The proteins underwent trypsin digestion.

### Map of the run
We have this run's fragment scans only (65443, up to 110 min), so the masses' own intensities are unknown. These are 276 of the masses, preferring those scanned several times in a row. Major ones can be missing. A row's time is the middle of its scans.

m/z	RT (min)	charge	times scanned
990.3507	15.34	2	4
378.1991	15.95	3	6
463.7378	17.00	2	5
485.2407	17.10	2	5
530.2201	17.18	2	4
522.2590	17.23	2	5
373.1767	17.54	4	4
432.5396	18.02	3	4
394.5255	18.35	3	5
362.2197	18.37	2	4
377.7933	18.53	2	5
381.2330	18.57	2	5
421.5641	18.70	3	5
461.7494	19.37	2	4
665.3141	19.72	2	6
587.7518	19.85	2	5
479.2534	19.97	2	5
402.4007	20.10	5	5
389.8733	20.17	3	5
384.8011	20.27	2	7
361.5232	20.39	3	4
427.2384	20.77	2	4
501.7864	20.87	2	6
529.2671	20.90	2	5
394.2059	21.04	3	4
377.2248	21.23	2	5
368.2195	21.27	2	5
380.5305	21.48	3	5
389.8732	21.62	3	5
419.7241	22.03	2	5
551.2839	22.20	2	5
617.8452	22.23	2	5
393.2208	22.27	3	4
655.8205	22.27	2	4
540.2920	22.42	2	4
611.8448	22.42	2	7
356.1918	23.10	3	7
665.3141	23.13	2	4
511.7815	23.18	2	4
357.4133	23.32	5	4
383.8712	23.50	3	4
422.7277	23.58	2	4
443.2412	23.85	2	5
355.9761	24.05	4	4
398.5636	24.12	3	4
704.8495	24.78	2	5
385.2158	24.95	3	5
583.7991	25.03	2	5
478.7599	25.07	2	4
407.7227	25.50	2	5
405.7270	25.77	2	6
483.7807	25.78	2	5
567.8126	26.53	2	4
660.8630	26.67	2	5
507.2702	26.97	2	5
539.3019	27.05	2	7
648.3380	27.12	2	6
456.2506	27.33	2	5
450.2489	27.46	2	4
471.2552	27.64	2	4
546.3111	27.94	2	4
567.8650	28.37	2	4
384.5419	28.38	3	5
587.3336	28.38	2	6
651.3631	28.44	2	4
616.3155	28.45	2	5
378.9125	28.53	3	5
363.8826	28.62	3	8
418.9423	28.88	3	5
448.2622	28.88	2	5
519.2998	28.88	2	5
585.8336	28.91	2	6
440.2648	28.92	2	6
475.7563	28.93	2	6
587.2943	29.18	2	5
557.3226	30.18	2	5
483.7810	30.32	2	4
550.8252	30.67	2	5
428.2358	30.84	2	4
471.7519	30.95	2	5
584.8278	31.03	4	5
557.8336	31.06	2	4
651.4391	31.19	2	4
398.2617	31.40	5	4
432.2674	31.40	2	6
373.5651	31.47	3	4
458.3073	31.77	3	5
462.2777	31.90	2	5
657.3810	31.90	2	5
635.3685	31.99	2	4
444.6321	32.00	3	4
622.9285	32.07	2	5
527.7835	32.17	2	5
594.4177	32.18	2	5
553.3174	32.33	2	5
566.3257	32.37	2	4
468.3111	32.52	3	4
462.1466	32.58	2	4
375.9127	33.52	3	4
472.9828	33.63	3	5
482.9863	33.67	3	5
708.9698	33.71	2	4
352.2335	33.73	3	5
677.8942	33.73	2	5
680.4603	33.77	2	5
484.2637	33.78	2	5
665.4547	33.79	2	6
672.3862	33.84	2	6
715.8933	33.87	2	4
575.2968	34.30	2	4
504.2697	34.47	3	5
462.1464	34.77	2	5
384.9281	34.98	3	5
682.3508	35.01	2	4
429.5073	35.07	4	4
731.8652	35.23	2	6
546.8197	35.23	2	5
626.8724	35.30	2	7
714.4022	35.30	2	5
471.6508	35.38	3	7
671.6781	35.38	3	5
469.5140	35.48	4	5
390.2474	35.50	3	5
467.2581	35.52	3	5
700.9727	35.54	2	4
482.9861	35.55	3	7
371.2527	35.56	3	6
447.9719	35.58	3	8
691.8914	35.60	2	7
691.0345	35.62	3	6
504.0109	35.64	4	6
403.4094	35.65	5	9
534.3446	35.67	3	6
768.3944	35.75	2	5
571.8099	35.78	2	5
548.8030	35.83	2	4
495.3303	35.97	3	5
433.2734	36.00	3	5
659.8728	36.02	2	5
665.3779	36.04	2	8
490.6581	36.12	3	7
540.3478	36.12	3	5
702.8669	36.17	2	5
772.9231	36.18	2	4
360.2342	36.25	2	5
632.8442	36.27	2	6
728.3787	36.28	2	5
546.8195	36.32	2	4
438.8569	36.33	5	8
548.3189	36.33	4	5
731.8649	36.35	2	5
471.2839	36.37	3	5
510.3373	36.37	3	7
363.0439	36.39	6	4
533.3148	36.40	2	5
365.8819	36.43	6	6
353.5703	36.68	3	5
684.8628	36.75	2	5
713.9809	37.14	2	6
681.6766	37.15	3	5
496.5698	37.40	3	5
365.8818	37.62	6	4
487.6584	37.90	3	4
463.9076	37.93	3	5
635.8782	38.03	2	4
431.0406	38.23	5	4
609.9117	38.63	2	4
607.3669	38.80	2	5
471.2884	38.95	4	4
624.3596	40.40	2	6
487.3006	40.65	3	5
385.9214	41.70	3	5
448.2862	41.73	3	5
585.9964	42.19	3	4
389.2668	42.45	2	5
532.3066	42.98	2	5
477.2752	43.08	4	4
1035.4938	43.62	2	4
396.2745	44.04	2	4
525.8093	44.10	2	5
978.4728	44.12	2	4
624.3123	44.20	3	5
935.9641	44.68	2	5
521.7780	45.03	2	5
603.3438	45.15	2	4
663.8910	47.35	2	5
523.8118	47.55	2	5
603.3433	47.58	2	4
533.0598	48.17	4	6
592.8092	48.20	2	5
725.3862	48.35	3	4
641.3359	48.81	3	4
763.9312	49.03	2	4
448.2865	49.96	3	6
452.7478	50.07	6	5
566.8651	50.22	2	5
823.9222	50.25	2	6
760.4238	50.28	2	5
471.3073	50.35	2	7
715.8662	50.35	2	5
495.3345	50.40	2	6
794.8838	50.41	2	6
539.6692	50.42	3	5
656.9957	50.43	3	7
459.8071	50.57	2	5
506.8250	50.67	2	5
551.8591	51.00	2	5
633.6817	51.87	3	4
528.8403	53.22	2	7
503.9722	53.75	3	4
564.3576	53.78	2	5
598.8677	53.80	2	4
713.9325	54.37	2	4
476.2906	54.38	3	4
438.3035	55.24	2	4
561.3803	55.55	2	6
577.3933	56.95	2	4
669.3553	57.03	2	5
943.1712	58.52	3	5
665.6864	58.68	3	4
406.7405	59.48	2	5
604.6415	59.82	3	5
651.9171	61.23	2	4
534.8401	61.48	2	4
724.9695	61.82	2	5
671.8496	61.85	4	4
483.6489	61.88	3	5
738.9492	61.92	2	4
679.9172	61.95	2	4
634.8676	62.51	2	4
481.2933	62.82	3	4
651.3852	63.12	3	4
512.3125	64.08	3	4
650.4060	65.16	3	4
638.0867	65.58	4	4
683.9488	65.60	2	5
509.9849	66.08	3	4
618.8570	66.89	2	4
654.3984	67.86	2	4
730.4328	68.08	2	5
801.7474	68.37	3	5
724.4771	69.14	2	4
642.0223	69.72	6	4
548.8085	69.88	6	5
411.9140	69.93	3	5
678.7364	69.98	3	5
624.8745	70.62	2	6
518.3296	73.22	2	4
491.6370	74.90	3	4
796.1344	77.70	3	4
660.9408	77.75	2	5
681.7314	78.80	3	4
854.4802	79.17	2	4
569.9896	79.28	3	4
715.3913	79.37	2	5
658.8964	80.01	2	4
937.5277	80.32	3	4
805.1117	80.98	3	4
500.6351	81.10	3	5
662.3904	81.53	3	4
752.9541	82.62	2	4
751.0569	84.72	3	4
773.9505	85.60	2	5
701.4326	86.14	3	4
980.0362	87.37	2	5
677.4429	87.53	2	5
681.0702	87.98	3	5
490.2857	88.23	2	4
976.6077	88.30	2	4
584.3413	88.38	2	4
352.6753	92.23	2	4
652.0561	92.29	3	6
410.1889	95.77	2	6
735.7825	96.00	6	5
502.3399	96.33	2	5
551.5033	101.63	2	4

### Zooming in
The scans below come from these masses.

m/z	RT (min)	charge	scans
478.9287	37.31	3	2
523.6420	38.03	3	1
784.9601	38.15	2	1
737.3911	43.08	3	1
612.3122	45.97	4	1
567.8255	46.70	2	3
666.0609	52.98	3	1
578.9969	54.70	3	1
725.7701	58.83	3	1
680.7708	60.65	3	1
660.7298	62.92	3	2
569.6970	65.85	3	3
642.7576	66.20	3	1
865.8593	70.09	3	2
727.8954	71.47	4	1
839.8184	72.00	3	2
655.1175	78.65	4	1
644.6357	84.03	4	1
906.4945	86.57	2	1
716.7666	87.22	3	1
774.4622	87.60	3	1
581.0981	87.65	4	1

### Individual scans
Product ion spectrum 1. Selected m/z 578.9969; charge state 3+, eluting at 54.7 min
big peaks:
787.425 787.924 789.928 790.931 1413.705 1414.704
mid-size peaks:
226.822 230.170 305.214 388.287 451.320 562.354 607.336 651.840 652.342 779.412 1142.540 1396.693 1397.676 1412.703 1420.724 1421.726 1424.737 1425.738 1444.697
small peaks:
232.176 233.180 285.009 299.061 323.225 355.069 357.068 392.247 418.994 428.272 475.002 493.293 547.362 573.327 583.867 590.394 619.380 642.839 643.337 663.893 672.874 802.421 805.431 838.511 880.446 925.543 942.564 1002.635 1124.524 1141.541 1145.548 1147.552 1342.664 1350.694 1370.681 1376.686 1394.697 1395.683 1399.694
Proposed peptide: [TMTpro]-STNWSTFRK[TMTpro]
Certainty: highly likely, 90%
Fragment assignments: 305.21 (cleaved tag), 392.25 (b1), 428.27 (y4++), 451.32 (y1), 493.29 (b2), 573.33 (prec-NH3+++), 590.39 (y2-NH3), 607.34 (b3), 642.84 (b8++), 838.51 (y4-NH3), 880.45 (b5), 925.54 (y5-NH3), 942.56 (y5)

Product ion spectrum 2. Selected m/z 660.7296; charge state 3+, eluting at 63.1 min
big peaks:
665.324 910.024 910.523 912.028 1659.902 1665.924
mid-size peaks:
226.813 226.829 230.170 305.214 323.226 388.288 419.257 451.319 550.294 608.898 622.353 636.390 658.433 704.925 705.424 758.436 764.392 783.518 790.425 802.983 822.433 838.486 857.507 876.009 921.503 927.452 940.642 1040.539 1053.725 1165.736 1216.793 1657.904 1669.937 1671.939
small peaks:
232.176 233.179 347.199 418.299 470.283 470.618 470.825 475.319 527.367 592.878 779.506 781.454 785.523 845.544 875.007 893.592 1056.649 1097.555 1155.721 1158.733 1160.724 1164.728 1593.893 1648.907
Proposed peptide: [TMTpro]-NMDVYLGK[TMTpro]K[TMTpro]
Certainty: almost certain, 99%
Fragment assignments: 305.21 (cleaved tag), 419.26 (b1), 451.32 (y1), 470.83 (y3++), 527.37 (y4++), 550.29 (b2), 608.90 (y5++), 658.43 (y6++), 665.32 (b3), 764.39 (b4), 927.45 (b5), 940.64 (y3), 1040.54 (b6), 1053.73 (y4), 1097.56 (b7), 1216.79 (y5)

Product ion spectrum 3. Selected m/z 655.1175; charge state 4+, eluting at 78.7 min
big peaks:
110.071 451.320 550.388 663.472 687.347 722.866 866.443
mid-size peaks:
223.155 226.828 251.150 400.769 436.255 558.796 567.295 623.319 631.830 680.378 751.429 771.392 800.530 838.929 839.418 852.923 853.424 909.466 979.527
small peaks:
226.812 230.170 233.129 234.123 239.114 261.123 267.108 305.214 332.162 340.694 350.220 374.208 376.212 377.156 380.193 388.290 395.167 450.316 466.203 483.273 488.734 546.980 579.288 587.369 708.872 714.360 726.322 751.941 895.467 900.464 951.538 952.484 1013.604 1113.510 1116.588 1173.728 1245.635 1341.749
Proposed peptide: [TMTpro]-MMIADIHEQAPYLHIVK[TMTpro]
Certainty: almost certain, 99%
Fragment assignments: 110.07 (imm H), 223.16 (IH-CO internal), 233.13 (PY-CO internal), 239.11 (HE-CO internal), 251.15 (IH internal), 261.12 (PY internal), 267.11 (HE internal), 305.21 (cleaved tag), 332.16 (APY internal), 350.22 (HIV internal), 374.21 (PYL internal), 377.16 (HEQ-H2O internal), 380.19 (IHE internal), 395.17 (HEQ internal), 400.77 (y4++), 436.26 (b1), 451.32 (y1), 466.20 (HEQA internal), 546.98 (y11+++), 550.39 (y2), 558.80 (b7++), 567.30 (b2), 587.37 (y7++), 623.32 (b8++), 663.47 (y3), 680.38 (b3), 687.35 (b9++), 722.87 (b10++), 771.39 (b11++), 800.53 (y4), 852.92 (b12++), 853.42 (b12++ 13C), 866.44 (b5), 900.46 (b13-H2O++), 909.47 (b13++), 951.54 (a6), 979.53 (b6), 1116.59 (b7), 1173.73 (y7), 1245.64 (b8)

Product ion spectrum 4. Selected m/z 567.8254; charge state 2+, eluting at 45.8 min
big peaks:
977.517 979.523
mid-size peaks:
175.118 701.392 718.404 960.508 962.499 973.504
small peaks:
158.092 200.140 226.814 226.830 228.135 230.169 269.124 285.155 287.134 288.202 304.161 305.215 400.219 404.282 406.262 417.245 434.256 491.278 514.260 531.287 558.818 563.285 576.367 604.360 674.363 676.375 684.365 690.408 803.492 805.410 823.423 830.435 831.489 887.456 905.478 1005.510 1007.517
Proposed peptide: [TMTpro]-EGLNIER
Certainty: almost certain, 99%
Fragment assignments: 158.09 (y1-NH3), 175.12 (y1), 285.16 (GLN internal), 287.13 (y2-NH3), 304.16 (y2), 305.22 (cleaved tag), 400.22 (y3-NH3), 406.26 (a1), 417.25 (y3), 434.26 (b1), 491.28 (b2), 514.26 (y4-NH3), 531.29 (y4), 558.82 (prec-H2O++), 576.37 (a3), 604.36 (b3), 684.37 (y6-NH3), 690.41 (a4), 701.39 (y6), 718.40 (b4), 803.49 (a5), 831.49 (b5)

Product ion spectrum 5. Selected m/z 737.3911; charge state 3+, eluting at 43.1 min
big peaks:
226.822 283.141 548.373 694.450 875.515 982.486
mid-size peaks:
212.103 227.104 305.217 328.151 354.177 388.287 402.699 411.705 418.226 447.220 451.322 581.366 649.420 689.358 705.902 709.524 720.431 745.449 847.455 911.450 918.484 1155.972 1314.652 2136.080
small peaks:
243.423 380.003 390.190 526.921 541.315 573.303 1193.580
Proposed peptide: [TMTpro]-GEM[Oxidation]TTAAPNAAPETPK[TMTpro]
Certainty: highly likely, 90%
Fragment assignments: 283.14 (APN internal), 305.22 (cleaved tag), 328.15 (PET internal), 354.18 (AAPN internal), 451.32 (y1), 548.37 (y2), 649.42 (y3), 875.52 (y5), 911.45 (b6), 918.48 (b7-CH4SO), 982.49 (b7), 1193.58 (b9)

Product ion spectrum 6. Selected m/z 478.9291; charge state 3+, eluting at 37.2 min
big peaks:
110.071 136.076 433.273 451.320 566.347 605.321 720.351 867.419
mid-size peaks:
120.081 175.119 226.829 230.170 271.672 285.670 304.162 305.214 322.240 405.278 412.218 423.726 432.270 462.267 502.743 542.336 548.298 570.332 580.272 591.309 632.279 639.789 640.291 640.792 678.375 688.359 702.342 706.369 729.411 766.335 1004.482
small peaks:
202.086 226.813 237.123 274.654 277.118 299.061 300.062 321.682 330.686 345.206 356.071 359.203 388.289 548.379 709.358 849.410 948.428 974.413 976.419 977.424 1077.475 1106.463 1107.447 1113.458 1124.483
Proposed peptide: [TMTpro]-QDGTYDK[TMTpro]
Certainty: almost certain, 99%
Fragment assignments: 136.08 (imm Y), 305.21 (cleaved tag), 405.28 (a1), 433.27 (b1), 451.32 (y1), 548.30 (b2), 566.35 (y2), 605.32 (b3), 678.38 (a4), 688.36 (b4-H2O), 706.37 (b4), 729.41 (y3)
Further peaks fit a co-eluting peptide: [TMTpro]-QHFEESSLR, charge 3, m/z 479.59; its peaks: 175.12 (y1), 462.27 (y4), 570.33 (b2), 591.31 (y5), 720.35 (y6), 867.42 (y7), 1004.48 (y8)

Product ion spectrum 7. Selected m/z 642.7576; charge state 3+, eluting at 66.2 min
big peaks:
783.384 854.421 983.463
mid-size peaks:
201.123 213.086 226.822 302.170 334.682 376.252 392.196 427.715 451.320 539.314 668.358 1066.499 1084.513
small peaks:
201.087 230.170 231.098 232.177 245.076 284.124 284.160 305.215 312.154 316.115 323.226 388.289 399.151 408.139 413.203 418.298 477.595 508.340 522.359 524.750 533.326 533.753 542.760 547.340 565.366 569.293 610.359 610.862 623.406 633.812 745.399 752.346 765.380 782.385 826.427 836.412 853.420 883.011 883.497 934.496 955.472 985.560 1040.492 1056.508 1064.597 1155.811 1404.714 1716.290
Proposed peptide: none found

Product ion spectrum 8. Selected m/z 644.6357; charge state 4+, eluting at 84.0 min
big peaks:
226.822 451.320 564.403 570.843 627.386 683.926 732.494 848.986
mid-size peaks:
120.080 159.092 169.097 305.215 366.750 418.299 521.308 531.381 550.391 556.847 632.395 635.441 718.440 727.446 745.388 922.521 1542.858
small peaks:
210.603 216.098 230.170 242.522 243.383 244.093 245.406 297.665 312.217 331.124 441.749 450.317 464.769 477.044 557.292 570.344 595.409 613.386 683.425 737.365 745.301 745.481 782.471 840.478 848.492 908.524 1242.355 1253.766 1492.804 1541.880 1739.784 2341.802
Proposed peptide: [TMTpro]-GARPQNLVLLSQDFPALK[TMTpro]
Certainty: almost certain, 99%
Fragment assignments: 120.08 (imm F), 169.10 (PA internal), 216.10 (SQ internal), 244.09 (QD internal), 305.22 (cleaved tag), 331.12 (SQD internal), 366.75 (y4++), 451.32 (y1), 464.77 (b6++), 521.31 (b7++), 564.40 (y2), 570.84 (b8++), 627.39 (b9++), 635.44 (y3), 683.93 (b10++), 727.45 (b11++), 732.49 (y4), 782.47 (b12-H2O++), 840.48 (b13-NH3++), 848.99 (b13++), 922.52 (b14++), 1253.77 (b9)

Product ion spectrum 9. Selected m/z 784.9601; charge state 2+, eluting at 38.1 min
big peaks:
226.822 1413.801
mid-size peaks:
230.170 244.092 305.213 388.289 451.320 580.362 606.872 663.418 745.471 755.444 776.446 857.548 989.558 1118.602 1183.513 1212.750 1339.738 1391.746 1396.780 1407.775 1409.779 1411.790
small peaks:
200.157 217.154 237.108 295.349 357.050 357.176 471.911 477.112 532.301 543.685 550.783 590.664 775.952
Proposed peptide: NELAEK[TMTpro]EK[TMTpro]
Certainty: highly likely, 90%
Fragment assignments: 244.09 (b2), 305.21 (cleaved tag), 357.18 (b3), 451.32 (y1), 580.36 (y2), 606.87 (y5++), 663.42 (y6++), 775.95 (prec-H2O++), 776.45 (prec-NH3++), 989.56 (b6), 1118.60 (b7), 1212.75 (y5)

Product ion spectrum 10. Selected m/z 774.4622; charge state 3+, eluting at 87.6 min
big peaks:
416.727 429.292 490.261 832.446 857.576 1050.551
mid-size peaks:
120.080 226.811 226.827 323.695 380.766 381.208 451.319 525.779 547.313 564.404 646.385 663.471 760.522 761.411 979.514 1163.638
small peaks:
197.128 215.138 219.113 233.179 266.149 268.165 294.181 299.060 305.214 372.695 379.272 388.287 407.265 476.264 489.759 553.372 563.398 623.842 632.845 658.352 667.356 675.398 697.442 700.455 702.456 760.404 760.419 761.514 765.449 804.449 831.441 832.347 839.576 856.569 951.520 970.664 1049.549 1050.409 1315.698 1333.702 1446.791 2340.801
Proposed peptide: [TMTpro]-NQVDAFALTSLPPVIK[TMTpro]
Certainty: almost certain, 99%
Fragment assignments: 120.08 (imm F), 197.13 (PV internal), 215.14 (LT internal), 219.11 (AF internal), 294.18 (PPV internal), 305.21 (cleaved tag), 380.77 (y4++), 407.27 (LPPV internal), 429.29 (y5++), 451.32 (y1), 547.31 (b2), 564.40 (y2), 646.39 (b3), 663.47 (y3), 760.52 (y4), 761.41 (b4), 804.45 (a5), 832.45 (b5), 857.58 (y5), 951.52 (a6), 970.66 (y6), 979.51 (b6), 1050.55 (b7), 1163.64 (b8), 1333.70 (b10-H2O), 1446.79 (b11-H2O)

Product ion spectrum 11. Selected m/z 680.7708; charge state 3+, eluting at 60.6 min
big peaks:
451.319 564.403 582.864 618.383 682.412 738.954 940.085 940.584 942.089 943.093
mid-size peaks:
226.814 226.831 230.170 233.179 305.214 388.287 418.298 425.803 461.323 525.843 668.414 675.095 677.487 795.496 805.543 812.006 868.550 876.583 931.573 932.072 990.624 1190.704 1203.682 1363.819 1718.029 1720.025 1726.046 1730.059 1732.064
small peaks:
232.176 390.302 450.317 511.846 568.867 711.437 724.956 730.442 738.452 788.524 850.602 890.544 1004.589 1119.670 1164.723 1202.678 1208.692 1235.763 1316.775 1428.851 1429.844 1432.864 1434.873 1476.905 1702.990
Proposed peptide: [TMTpro]-LK[TMTpro]AENAQLIK[TMTpro]
Certainty: almost certain, 99%
Fragment assignments: 305.21 (cleaved tag), 390.30 (a1), 418.30 (b1), 425.80 (b2++), 451.32 (y1), 461.32 (b3++), 525.84 (b4++), 564.40 (y2), 582.86 (b5++), 618.38 (b6++), 675.10 (prec-NH3+++), 677.49 (y3), 682.41 (b7++), 730.44 (b8-NH3++), 738.95 (b8++), 788.52 (y4-NH3), 795.50 (b9++), 805.54 (y4), 812.01 (y9++), 850.60 (b2), 876.58 (y5), 990.62 (y6), 1119.67 (y7), 1164.72 (b5), 1190.70 (y8), 1235.76 (b6), 1363.82 (b7), 1476.91 (b8)

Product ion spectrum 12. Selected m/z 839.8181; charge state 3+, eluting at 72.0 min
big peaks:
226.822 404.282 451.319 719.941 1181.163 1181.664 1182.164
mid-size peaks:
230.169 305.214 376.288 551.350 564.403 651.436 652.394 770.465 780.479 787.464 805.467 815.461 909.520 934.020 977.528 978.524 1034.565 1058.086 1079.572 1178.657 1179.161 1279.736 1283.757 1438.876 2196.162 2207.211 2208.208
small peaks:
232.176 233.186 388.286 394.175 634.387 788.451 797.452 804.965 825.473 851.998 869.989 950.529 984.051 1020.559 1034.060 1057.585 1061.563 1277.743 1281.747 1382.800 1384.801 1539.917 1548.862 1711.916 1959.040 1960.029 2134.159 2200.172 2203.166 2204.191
Proposed peptide: [TMTpro]-VFTYYTPK[TMTpro]EESIK[TMTpro]
Certainty: almost certain, 99%
Fragment assignments: 305.21 (cleaved tag), 376.29 (a1), 404.28 (b1), 451.32 (y1), 551.35 (b2), 564.40 (y2), 634.39 (b3-H2O), 651.44 (y3), 652.39 (b3), 719.94 (y7++), 770.47 (y8++), 780.48 (y4), 787.46 (a4), 788.45 (PK[TMTpro]EE internal), 797.45 (b4-H2O), 804.97 (b8++), 805.47 (b8++ 13C), 815.46 (b4), 852.00 (y9++), 909.52 (y5), 950.53 (a5), 977.53 (b11++), 978.52 (b5), 984.05 (y11++), 1034.06 (b12++), 1034.57 (b12++ 13C), 1057.59 (y12++), 1058.09 (y12++ 13C), 1061.56 (b6-H2O), 1079.57 (b6), 1438.88 (y7), 1539.92 (y8)

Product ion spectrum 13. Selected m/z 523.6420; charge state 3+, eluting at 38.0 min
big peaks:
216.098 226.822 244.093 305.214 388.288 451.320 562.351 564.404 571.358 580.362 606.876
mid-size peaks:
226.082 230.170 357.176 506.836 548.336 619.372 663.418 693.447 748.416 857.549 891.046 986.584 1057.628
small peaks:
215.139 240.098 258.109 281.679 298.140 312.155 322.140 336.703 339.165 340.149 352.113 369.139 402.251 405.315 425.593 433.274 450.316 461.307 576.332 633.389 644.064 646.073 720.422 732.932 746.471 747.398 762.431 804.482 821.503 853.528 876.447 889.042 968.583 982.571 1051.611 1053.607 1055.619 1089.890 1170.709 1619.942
The same neutral mass as scan 9, in a different charge state and at about the same time. Shared peaks include scan 9's b2, b3, y1, y2, y5++ and y6++.
Proposed peptide: NELAEK[TMTpro]EK[TMTpro]
Certainty: almost certain, 99%
Fragment assignments: 216.10 (a2), 226.08 (b2-H2O), 244.09 (b2), 281.68 (y2-H2O++), 305.21 (cleaved tag), 339.17 (b3-H2O), 340.15 (b3-NH3), 357.18 (b3), 451.32 (y1), 506.84 (y3++), 562.35 (y2-H2O), 571.36 (y4++), 580.36 (y2), 606.88 (y5++), 633.39 (AEK[TMTpro] internal), 663.42 (y6++), 746.47 (LAEK[TMTpro] internal), 762.43 (AEK[TMTpro]E internal)

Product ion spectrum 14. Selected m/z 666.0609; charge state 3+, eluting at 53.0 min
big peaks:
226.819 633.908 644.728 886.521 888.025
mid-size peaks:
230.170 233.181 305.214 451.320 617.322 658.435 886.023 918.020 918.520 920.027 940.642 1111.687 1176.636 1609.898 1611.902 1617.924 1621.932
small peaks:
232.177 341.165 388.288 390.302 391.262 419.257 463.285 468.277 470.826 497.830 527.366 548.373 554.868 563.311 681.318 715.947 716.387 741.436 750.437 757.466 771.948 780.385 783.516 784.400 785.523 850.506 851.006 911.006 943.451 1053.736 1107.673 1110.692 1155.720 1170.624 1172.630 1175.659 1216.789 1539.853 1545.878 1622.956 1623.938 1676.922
Compared with scan 2, the neutral mass is about 15.99 Da heavier. Recurring here: that scan's b1, y1, y3, y3++, y4, y4++, y5 and y6++. Shifted by that mass: that scan's b3 to 681.32, b4 to 780.39, b5 to 943.45.
Proposed peptide: [TMTpro]-NM[Oxidation]DVYLGK[TMTpro]K[TMTpro]
Certainty: highly likely, 90%
Fragment assignments: 305.21 (cleaved tag), 391.26 (a1), 419.26 (b1), 451.32 (y1), 470.83 (y3++), 527.37 (y4++), 617.32 (b3-CH4SO), 644.73 (prec-CH4SO+++), 658.44 (y6++), 681.32 (b3), 715.95 (y7++), 716.39 (b4-CH4SO), 780.39 (b4), 940.64 (y3), 943.45 (b5), 1053.74 (y4), 1216.79 (y5)

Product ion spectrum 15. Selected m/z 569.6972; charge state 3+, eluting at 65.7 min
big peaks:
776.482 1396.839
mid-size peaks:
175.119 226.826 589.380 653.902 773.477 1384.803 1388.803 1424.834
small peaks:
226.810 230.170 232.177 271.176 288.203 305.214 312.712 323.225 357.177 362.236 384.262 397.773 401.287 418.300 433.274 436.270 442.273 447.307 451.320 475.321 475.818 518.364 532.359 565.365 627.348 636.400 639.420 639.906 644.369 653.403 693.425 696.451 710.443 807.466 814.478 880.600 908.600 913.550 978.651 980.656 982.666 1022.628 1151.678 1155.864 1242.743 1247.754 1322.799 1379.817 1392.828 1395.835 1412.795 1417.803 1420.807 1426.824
Proposed peptide: [TMTpro]-GK[TMTpro]VGINELLR
Certainty: almost certain, 99%
Fragment assignments: 175.12 (y1), 271.18 (y2-NH3), 288.20 (y2), 305.21 (cleaved tag), 357.18 (INE internal), 362.24 (b1), 384.26 (y3-NH3), 397.77 (b2++), 401.29 (y3), 447.31 (b3++), 475.82 (b4++), 532.36 (b5++), 589.38 (b6++), 627.35 (y5-NH3), 644.37 (y5), 653.90 (b7++), 710.44 (b8++), 814.48 (y7), 913.55 (y8)

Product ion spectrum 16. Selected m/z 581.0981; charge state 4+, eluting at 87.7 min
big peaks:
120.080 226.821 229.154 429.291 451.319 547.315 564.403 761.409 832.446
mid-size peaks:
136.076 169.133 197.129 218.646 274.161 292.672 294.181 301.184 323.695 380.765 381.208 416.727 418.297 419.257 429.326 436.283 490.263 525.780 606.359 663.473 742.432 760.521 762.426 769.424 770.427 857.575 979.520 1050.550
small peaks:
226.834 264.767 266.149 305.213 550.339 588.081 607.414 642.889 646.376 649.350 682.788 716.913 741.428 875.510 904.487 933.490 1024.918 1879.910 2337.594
The same neutral mass as scan 10, at another charge and at about the same time. The peaks in common include scan 10's b7, y1, y2, y3, y4, y4++, y5 and y5++.
Proposed peptide: [TMTpro]-NQVDAFALTSLPPVIK[TMTpro]
Certainty: almost certain, 99%
Fragment assignments: 120.08 (imm F), 169.13 (PV-CO internal), 197.13 (PV internal), 294.18 (PPV internal), 305.21 (cleaved tag), 380.77 (y4++), 419.26 (b1), 429.29 (y5++), 451.32 (y1), 547.32 (b2), 564.40 (y2), 663.47 (y3), 760.52 (y4), 761.41 (b4), 832.45 (b5), 857.58 (y5), 979.52 (b6), 1050.55 (b7)

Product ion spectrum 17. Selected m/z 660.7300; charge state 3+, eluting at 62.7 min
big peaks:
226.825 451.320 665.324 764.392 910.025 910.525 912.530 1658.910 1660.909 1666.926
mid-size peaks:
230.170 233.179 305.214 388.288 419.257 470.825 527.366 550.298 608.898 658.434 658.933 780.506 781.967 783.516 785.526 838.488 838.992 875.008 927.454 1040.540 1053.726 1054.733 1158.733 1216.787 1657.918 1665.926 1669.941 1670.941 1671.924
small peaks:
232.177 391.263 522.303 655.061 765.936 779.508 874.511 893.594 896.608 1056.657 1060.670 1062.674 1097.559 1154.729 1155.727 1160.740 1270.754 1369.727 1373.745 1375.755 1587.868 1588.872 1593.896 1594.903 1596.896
The same precursor as scan 2 and at about the same time. Shared peaks include scan 2's b7, y1, y3++, y4, y4++, y5, y5++ and y6++.
Proposed peptide: [TMTpro]-NMDVYLGK[TMTpro]K[TMTpro]
Certainty: almost certain, 99%
Fragment assignments: 305.21 (cleaved tag), 391.26 (a1), 419.26 (b1), 451.32 (y1), 470.83 (y3++), 522.30 (a2), 527.37 (y4++), 550.30 (b2), 608.90 (y5++), 655.06 (prec-NH3+++), 658.43 (y6++), 658.93 (y6++ 13C), 665.32 (b3), 764.39 (b4), 927.45 (b5), 1040.54 (b6), 1053.73 (y4), 1054.73 (y4 13C), 1097.56 (b7), 1216.79 (y5)

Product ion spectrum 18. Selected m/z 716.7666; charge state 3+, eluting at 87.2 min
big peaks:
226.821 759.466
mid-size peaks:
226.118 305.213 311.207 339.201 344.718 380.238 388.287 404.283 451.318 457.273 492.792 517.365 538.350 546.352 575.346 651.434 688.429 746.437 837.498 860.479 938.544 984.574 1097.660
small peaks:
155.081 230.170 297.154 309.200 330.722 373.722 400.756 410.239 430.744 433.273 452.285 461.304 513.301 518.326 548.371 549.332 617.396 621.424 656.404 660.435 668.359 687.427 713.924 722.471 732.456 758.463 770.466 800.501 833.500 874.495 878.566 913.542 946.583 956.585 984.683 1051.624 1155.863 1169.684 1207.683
Proposed peptide: [TMTpro]-VNGIAPGAILTDALK[TMTpro]S
Certainty: almost certain, 99%
Fragment assignments: 155.08 (PG internal), 226.12 (APG internal), 297.15 (APGA internal), 305.21 (cleaved tag), 339.20 (GIAP internal), 404.28 (b1), 452.29 (PGAIL internal), 518.33 (b2), 538.35 (y2), 575.35 (b3), 651.43 (y3), 660.44 (a4), 688.43 (b4), 722.47 (y4), 732.46 (DALK[TMTpro] internal), 759.47 (b5), 837.50 (y5), 913.54 (b7), 938.54 (y6), 956.59 (a8), 984.57 (b8), 1051.62 (y7), 1097.66 (b9)

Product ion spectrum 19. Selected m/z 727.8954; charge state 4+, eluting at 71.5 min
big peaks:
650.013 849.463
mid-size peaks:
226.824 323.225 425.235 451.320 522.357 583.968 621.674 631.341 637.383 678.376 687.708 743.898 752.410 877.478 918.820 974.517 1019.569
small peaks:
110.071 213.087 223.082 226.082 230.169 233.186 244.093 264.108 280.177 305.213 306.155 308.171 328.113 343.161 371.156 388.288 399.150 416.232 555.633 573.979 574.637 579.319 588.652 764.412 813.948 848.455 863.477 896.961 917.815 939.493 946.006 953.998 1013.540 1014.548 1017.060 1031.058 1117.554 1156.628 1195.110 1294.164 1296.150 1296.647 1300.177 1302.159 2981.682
Proposed peptide: no reliable match

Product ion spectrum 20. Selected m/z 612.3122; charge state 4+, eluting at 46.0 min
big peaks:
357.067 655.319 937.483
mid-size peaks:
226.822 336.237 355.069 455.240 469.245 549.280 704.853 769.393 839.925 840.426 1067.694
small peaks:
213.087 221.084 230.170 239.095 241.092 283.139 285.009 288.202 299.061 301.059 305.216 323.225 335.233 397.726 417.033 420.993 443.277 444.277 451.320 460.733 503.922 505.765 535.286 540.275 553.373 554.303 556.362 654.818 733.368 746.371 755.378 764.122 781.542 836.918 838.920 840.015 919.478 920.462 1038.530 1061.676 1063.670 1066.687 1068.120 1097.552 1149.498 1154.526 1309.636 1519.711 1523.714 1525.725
Proposed peptide: [TMTpro]-RFADDTSPDVTPANTHELR
Certainty: almost certain, 99%
Fragment assignments: 213.09 (PD internal), 283.14 (PAN internal), 288.20 (y2), 305.22 (cleaved tag), 397.73 (b4++), 455.24 (b5++), 460.73 (y8-NH3++), 469.25 (y8++), 505.77 (b6++), 540.28 (b7-H2O++), 549.28 (b7++), 554.30 (y4), 655.32 (b9++), 704.85 (b10++), 746.37 (b11-H2O++), 755.38 (b11++), 769.39 (y6), 840.43 (y7), 919.48 (y8-H2O), 920.46 (y8-NH3), 937.48 (y8), 1038.53 (y9), 1097.55 (b7), 1309.64 (b9)

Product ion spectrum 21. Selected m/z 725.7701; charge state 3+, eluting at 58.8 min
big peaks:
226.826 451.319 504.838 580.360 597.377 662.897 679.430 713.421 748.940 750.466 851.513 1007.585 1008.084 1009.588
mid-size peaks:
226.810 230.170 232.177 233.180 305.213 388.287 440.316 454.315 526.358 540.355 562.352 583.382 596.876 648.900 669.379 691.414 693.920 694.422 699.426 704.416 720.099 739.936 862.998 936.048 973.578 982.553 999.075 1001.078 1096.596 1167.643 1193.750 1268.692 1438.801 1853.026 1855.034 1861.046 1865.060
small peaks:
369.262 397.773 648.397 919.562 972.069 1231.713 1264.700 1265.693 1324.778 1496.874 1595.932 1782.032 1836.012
Proposed peptide: [TMTpro]-K[TMTpro]GLTANMTAVEK[TMTpro]
Certainty: almost certain, 99%
Fragment assignments: 305.21 (cleaved tag), 369.26 (b1++), 397.77 (b2++), 451.32 (y1), 454.32 (b3++), 504.84 (b4++), 540.36 (b5++), 562.35 (y2-H2O), 580.36 (y2), 597.38 (b6++), 662.90 (b7++), 679.43 (y3), 704.42 (b8-H2O++), 713.42 (b8++), 720.10 (prec-NH3+++), 739.94 (b9-H2O++), 748.94 (b9++), 750.47 (y4), 851.51 (y5), 863.00 (b11++), 982.55 (y6), 1096.60 (y7), 1167.64 (y8), 1193.75 (b6), 1268.69 (y9), 1324.78 (b7), 1438.80 (y11), 1496.87 (b9), 1595.93 (b10)

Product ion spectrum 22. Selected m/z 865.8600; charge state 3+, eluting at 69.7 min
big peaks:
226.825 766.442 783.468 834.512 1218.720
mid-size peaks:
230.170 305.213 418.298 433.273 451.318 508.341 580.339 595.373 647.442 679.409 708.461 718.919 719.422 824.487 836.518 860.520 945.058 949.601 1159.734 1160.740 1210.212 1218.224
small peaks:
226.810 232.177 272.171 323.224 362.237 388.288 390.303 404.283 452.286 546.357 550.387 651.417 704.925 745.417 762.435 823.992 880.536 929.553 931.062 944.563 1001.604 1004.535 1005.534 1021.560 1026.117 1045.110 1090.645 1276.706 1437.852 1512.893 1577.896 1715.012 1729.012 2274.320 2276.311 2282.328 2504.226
Proposed peptide: [TMTpro]-LQSEQNK[TMTpro]PLLQLSGK[TMTpro]
Certainty: almost certain, 99%
Fragment assignments: 305.21 (cleaved tag), 390.30 (a1), 418.30 (b1), 451.32 (y1), 452.29 (PLLQ internal), 508.34 (y2), 546.36 (b2), 595.37 (y3), 708.46 (y4), 718.92 (b7++), 719.42 (b7++ 13C), 745.42 (b4-NH3), 762.44 (b4), 823.99 (b9++), 836.52 (y5), 880.54 (b10++), 944.56 (b11++), 949.60 (y6), 1004.54 (b6), 1005.53 (b6 13C), 1159.73 (y8), 1160.74 (y8 13C)

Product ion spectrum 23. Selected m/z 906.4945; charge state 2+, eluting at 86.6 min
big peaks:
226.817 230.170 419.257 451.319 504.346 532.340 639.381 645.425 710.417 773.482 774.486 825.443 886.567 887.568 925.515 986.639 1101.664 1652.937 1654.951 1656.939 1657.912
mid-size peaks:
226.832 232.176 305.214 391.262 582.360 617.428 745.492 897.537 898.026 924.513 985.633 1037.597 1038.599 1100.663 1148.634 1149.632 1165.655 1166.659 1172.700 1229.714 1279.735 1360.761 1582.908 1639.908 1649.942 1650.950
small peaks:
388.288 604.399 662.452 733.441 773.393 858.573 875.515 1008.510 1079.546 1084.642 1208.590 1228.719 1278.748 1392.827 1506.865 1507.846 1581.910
Proposed peptide: [TMTpro]-SLVEAAFSQLSAER
Certainty: highly likely, 90%
Fragment assignments: 305.21 (cleaved tag), 604.40 (b3), 733.44 (b4), 875.52 (b6), 1008.51 (y9), 1079.55 (y10), 1208.59 (y11)
Further peaks fit a co-eluting peptide: [TMTpro]-NIIQLVDAGMK[TMTpro], charge 2, m/z 905.54; its peaks: 451.32 (y1), 532.34 (b2), 582.36 (y2), 639.38 (y3), 645.43 (b3), 710.42 (y4), 773.48 (b4), 825.44 (y5), 886.57 (b5), 924.51 (y6), 985.63 (b6), 1037.60 (y7), 1100.66 (b7), 1165.66 (y8), 1228.72 (b9), 1278.75 (y9)

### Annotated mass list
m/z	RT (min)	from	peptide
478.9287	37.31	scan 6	[TMTpro]-QDGTYDK[TMTpro]
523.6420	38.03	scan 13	NELAEK[TMTpro]EK[TMTpro]
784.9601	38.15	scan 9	NELAEK[TMTpro]EK[TMTpro]
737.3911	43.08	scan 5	[TMTpro]-GEM[Oxidation]TTAAPNAAPETPK[TMTpro]
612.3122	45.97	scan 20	[TMTpro]-RFADDTSPDVTPANTHELR
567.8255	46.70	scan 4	[TMTpro]-EGLNIER
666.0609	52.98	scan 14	[TMTpro]-NM[Oxidation]DVYLGK[TMTpro]K[TMTpro]
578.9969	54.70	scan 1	[TMTpro]-STNWSTFRK[TMTpro]
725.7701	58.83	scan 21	[TMTpro]-K[TMTpro]GLTANMTAVEK[TMTpro]
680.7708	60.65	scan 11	[TMTpro]-LK[TMTpro]AENAQLIK[TMTpro]
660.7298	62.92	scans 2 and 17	[TMTpro]-NMDVYLGK[TMTpro]K[TMTpro]
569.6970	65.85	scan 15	[TMTpro]-GK[TMTpro]VGINELLR
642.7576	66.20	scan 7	unknown
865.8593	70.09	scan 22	[TMTpro]-LQSEQNK[TMTpro]PLLQLSGK[TMTpro]
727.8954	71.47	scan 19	unknown
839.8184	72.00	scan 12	[TMTpro]-VFTYYTPK[TMTpro]EESIK[TMTpro]
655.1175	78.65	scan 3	[TMTpro]-MMIADIHEQAPYLHIVK[TMTpro]
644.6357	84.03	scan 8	[TMTpro]-GARPQNLVLLSQDFPALK[TMTpro]
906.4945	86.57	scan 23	[TMTpro]-SLVEAAFSQLSAER
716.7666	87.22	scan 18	[TMTpro]-VNGIAPGAILTDALK[TMTpro]S
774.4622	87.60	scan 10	[TMTpro]-NQVDAFALTSLPPVIK[TMTpro]
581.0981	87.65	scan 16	[TMTpro]-NQVDAFALTSLPPVIK[TMTpro]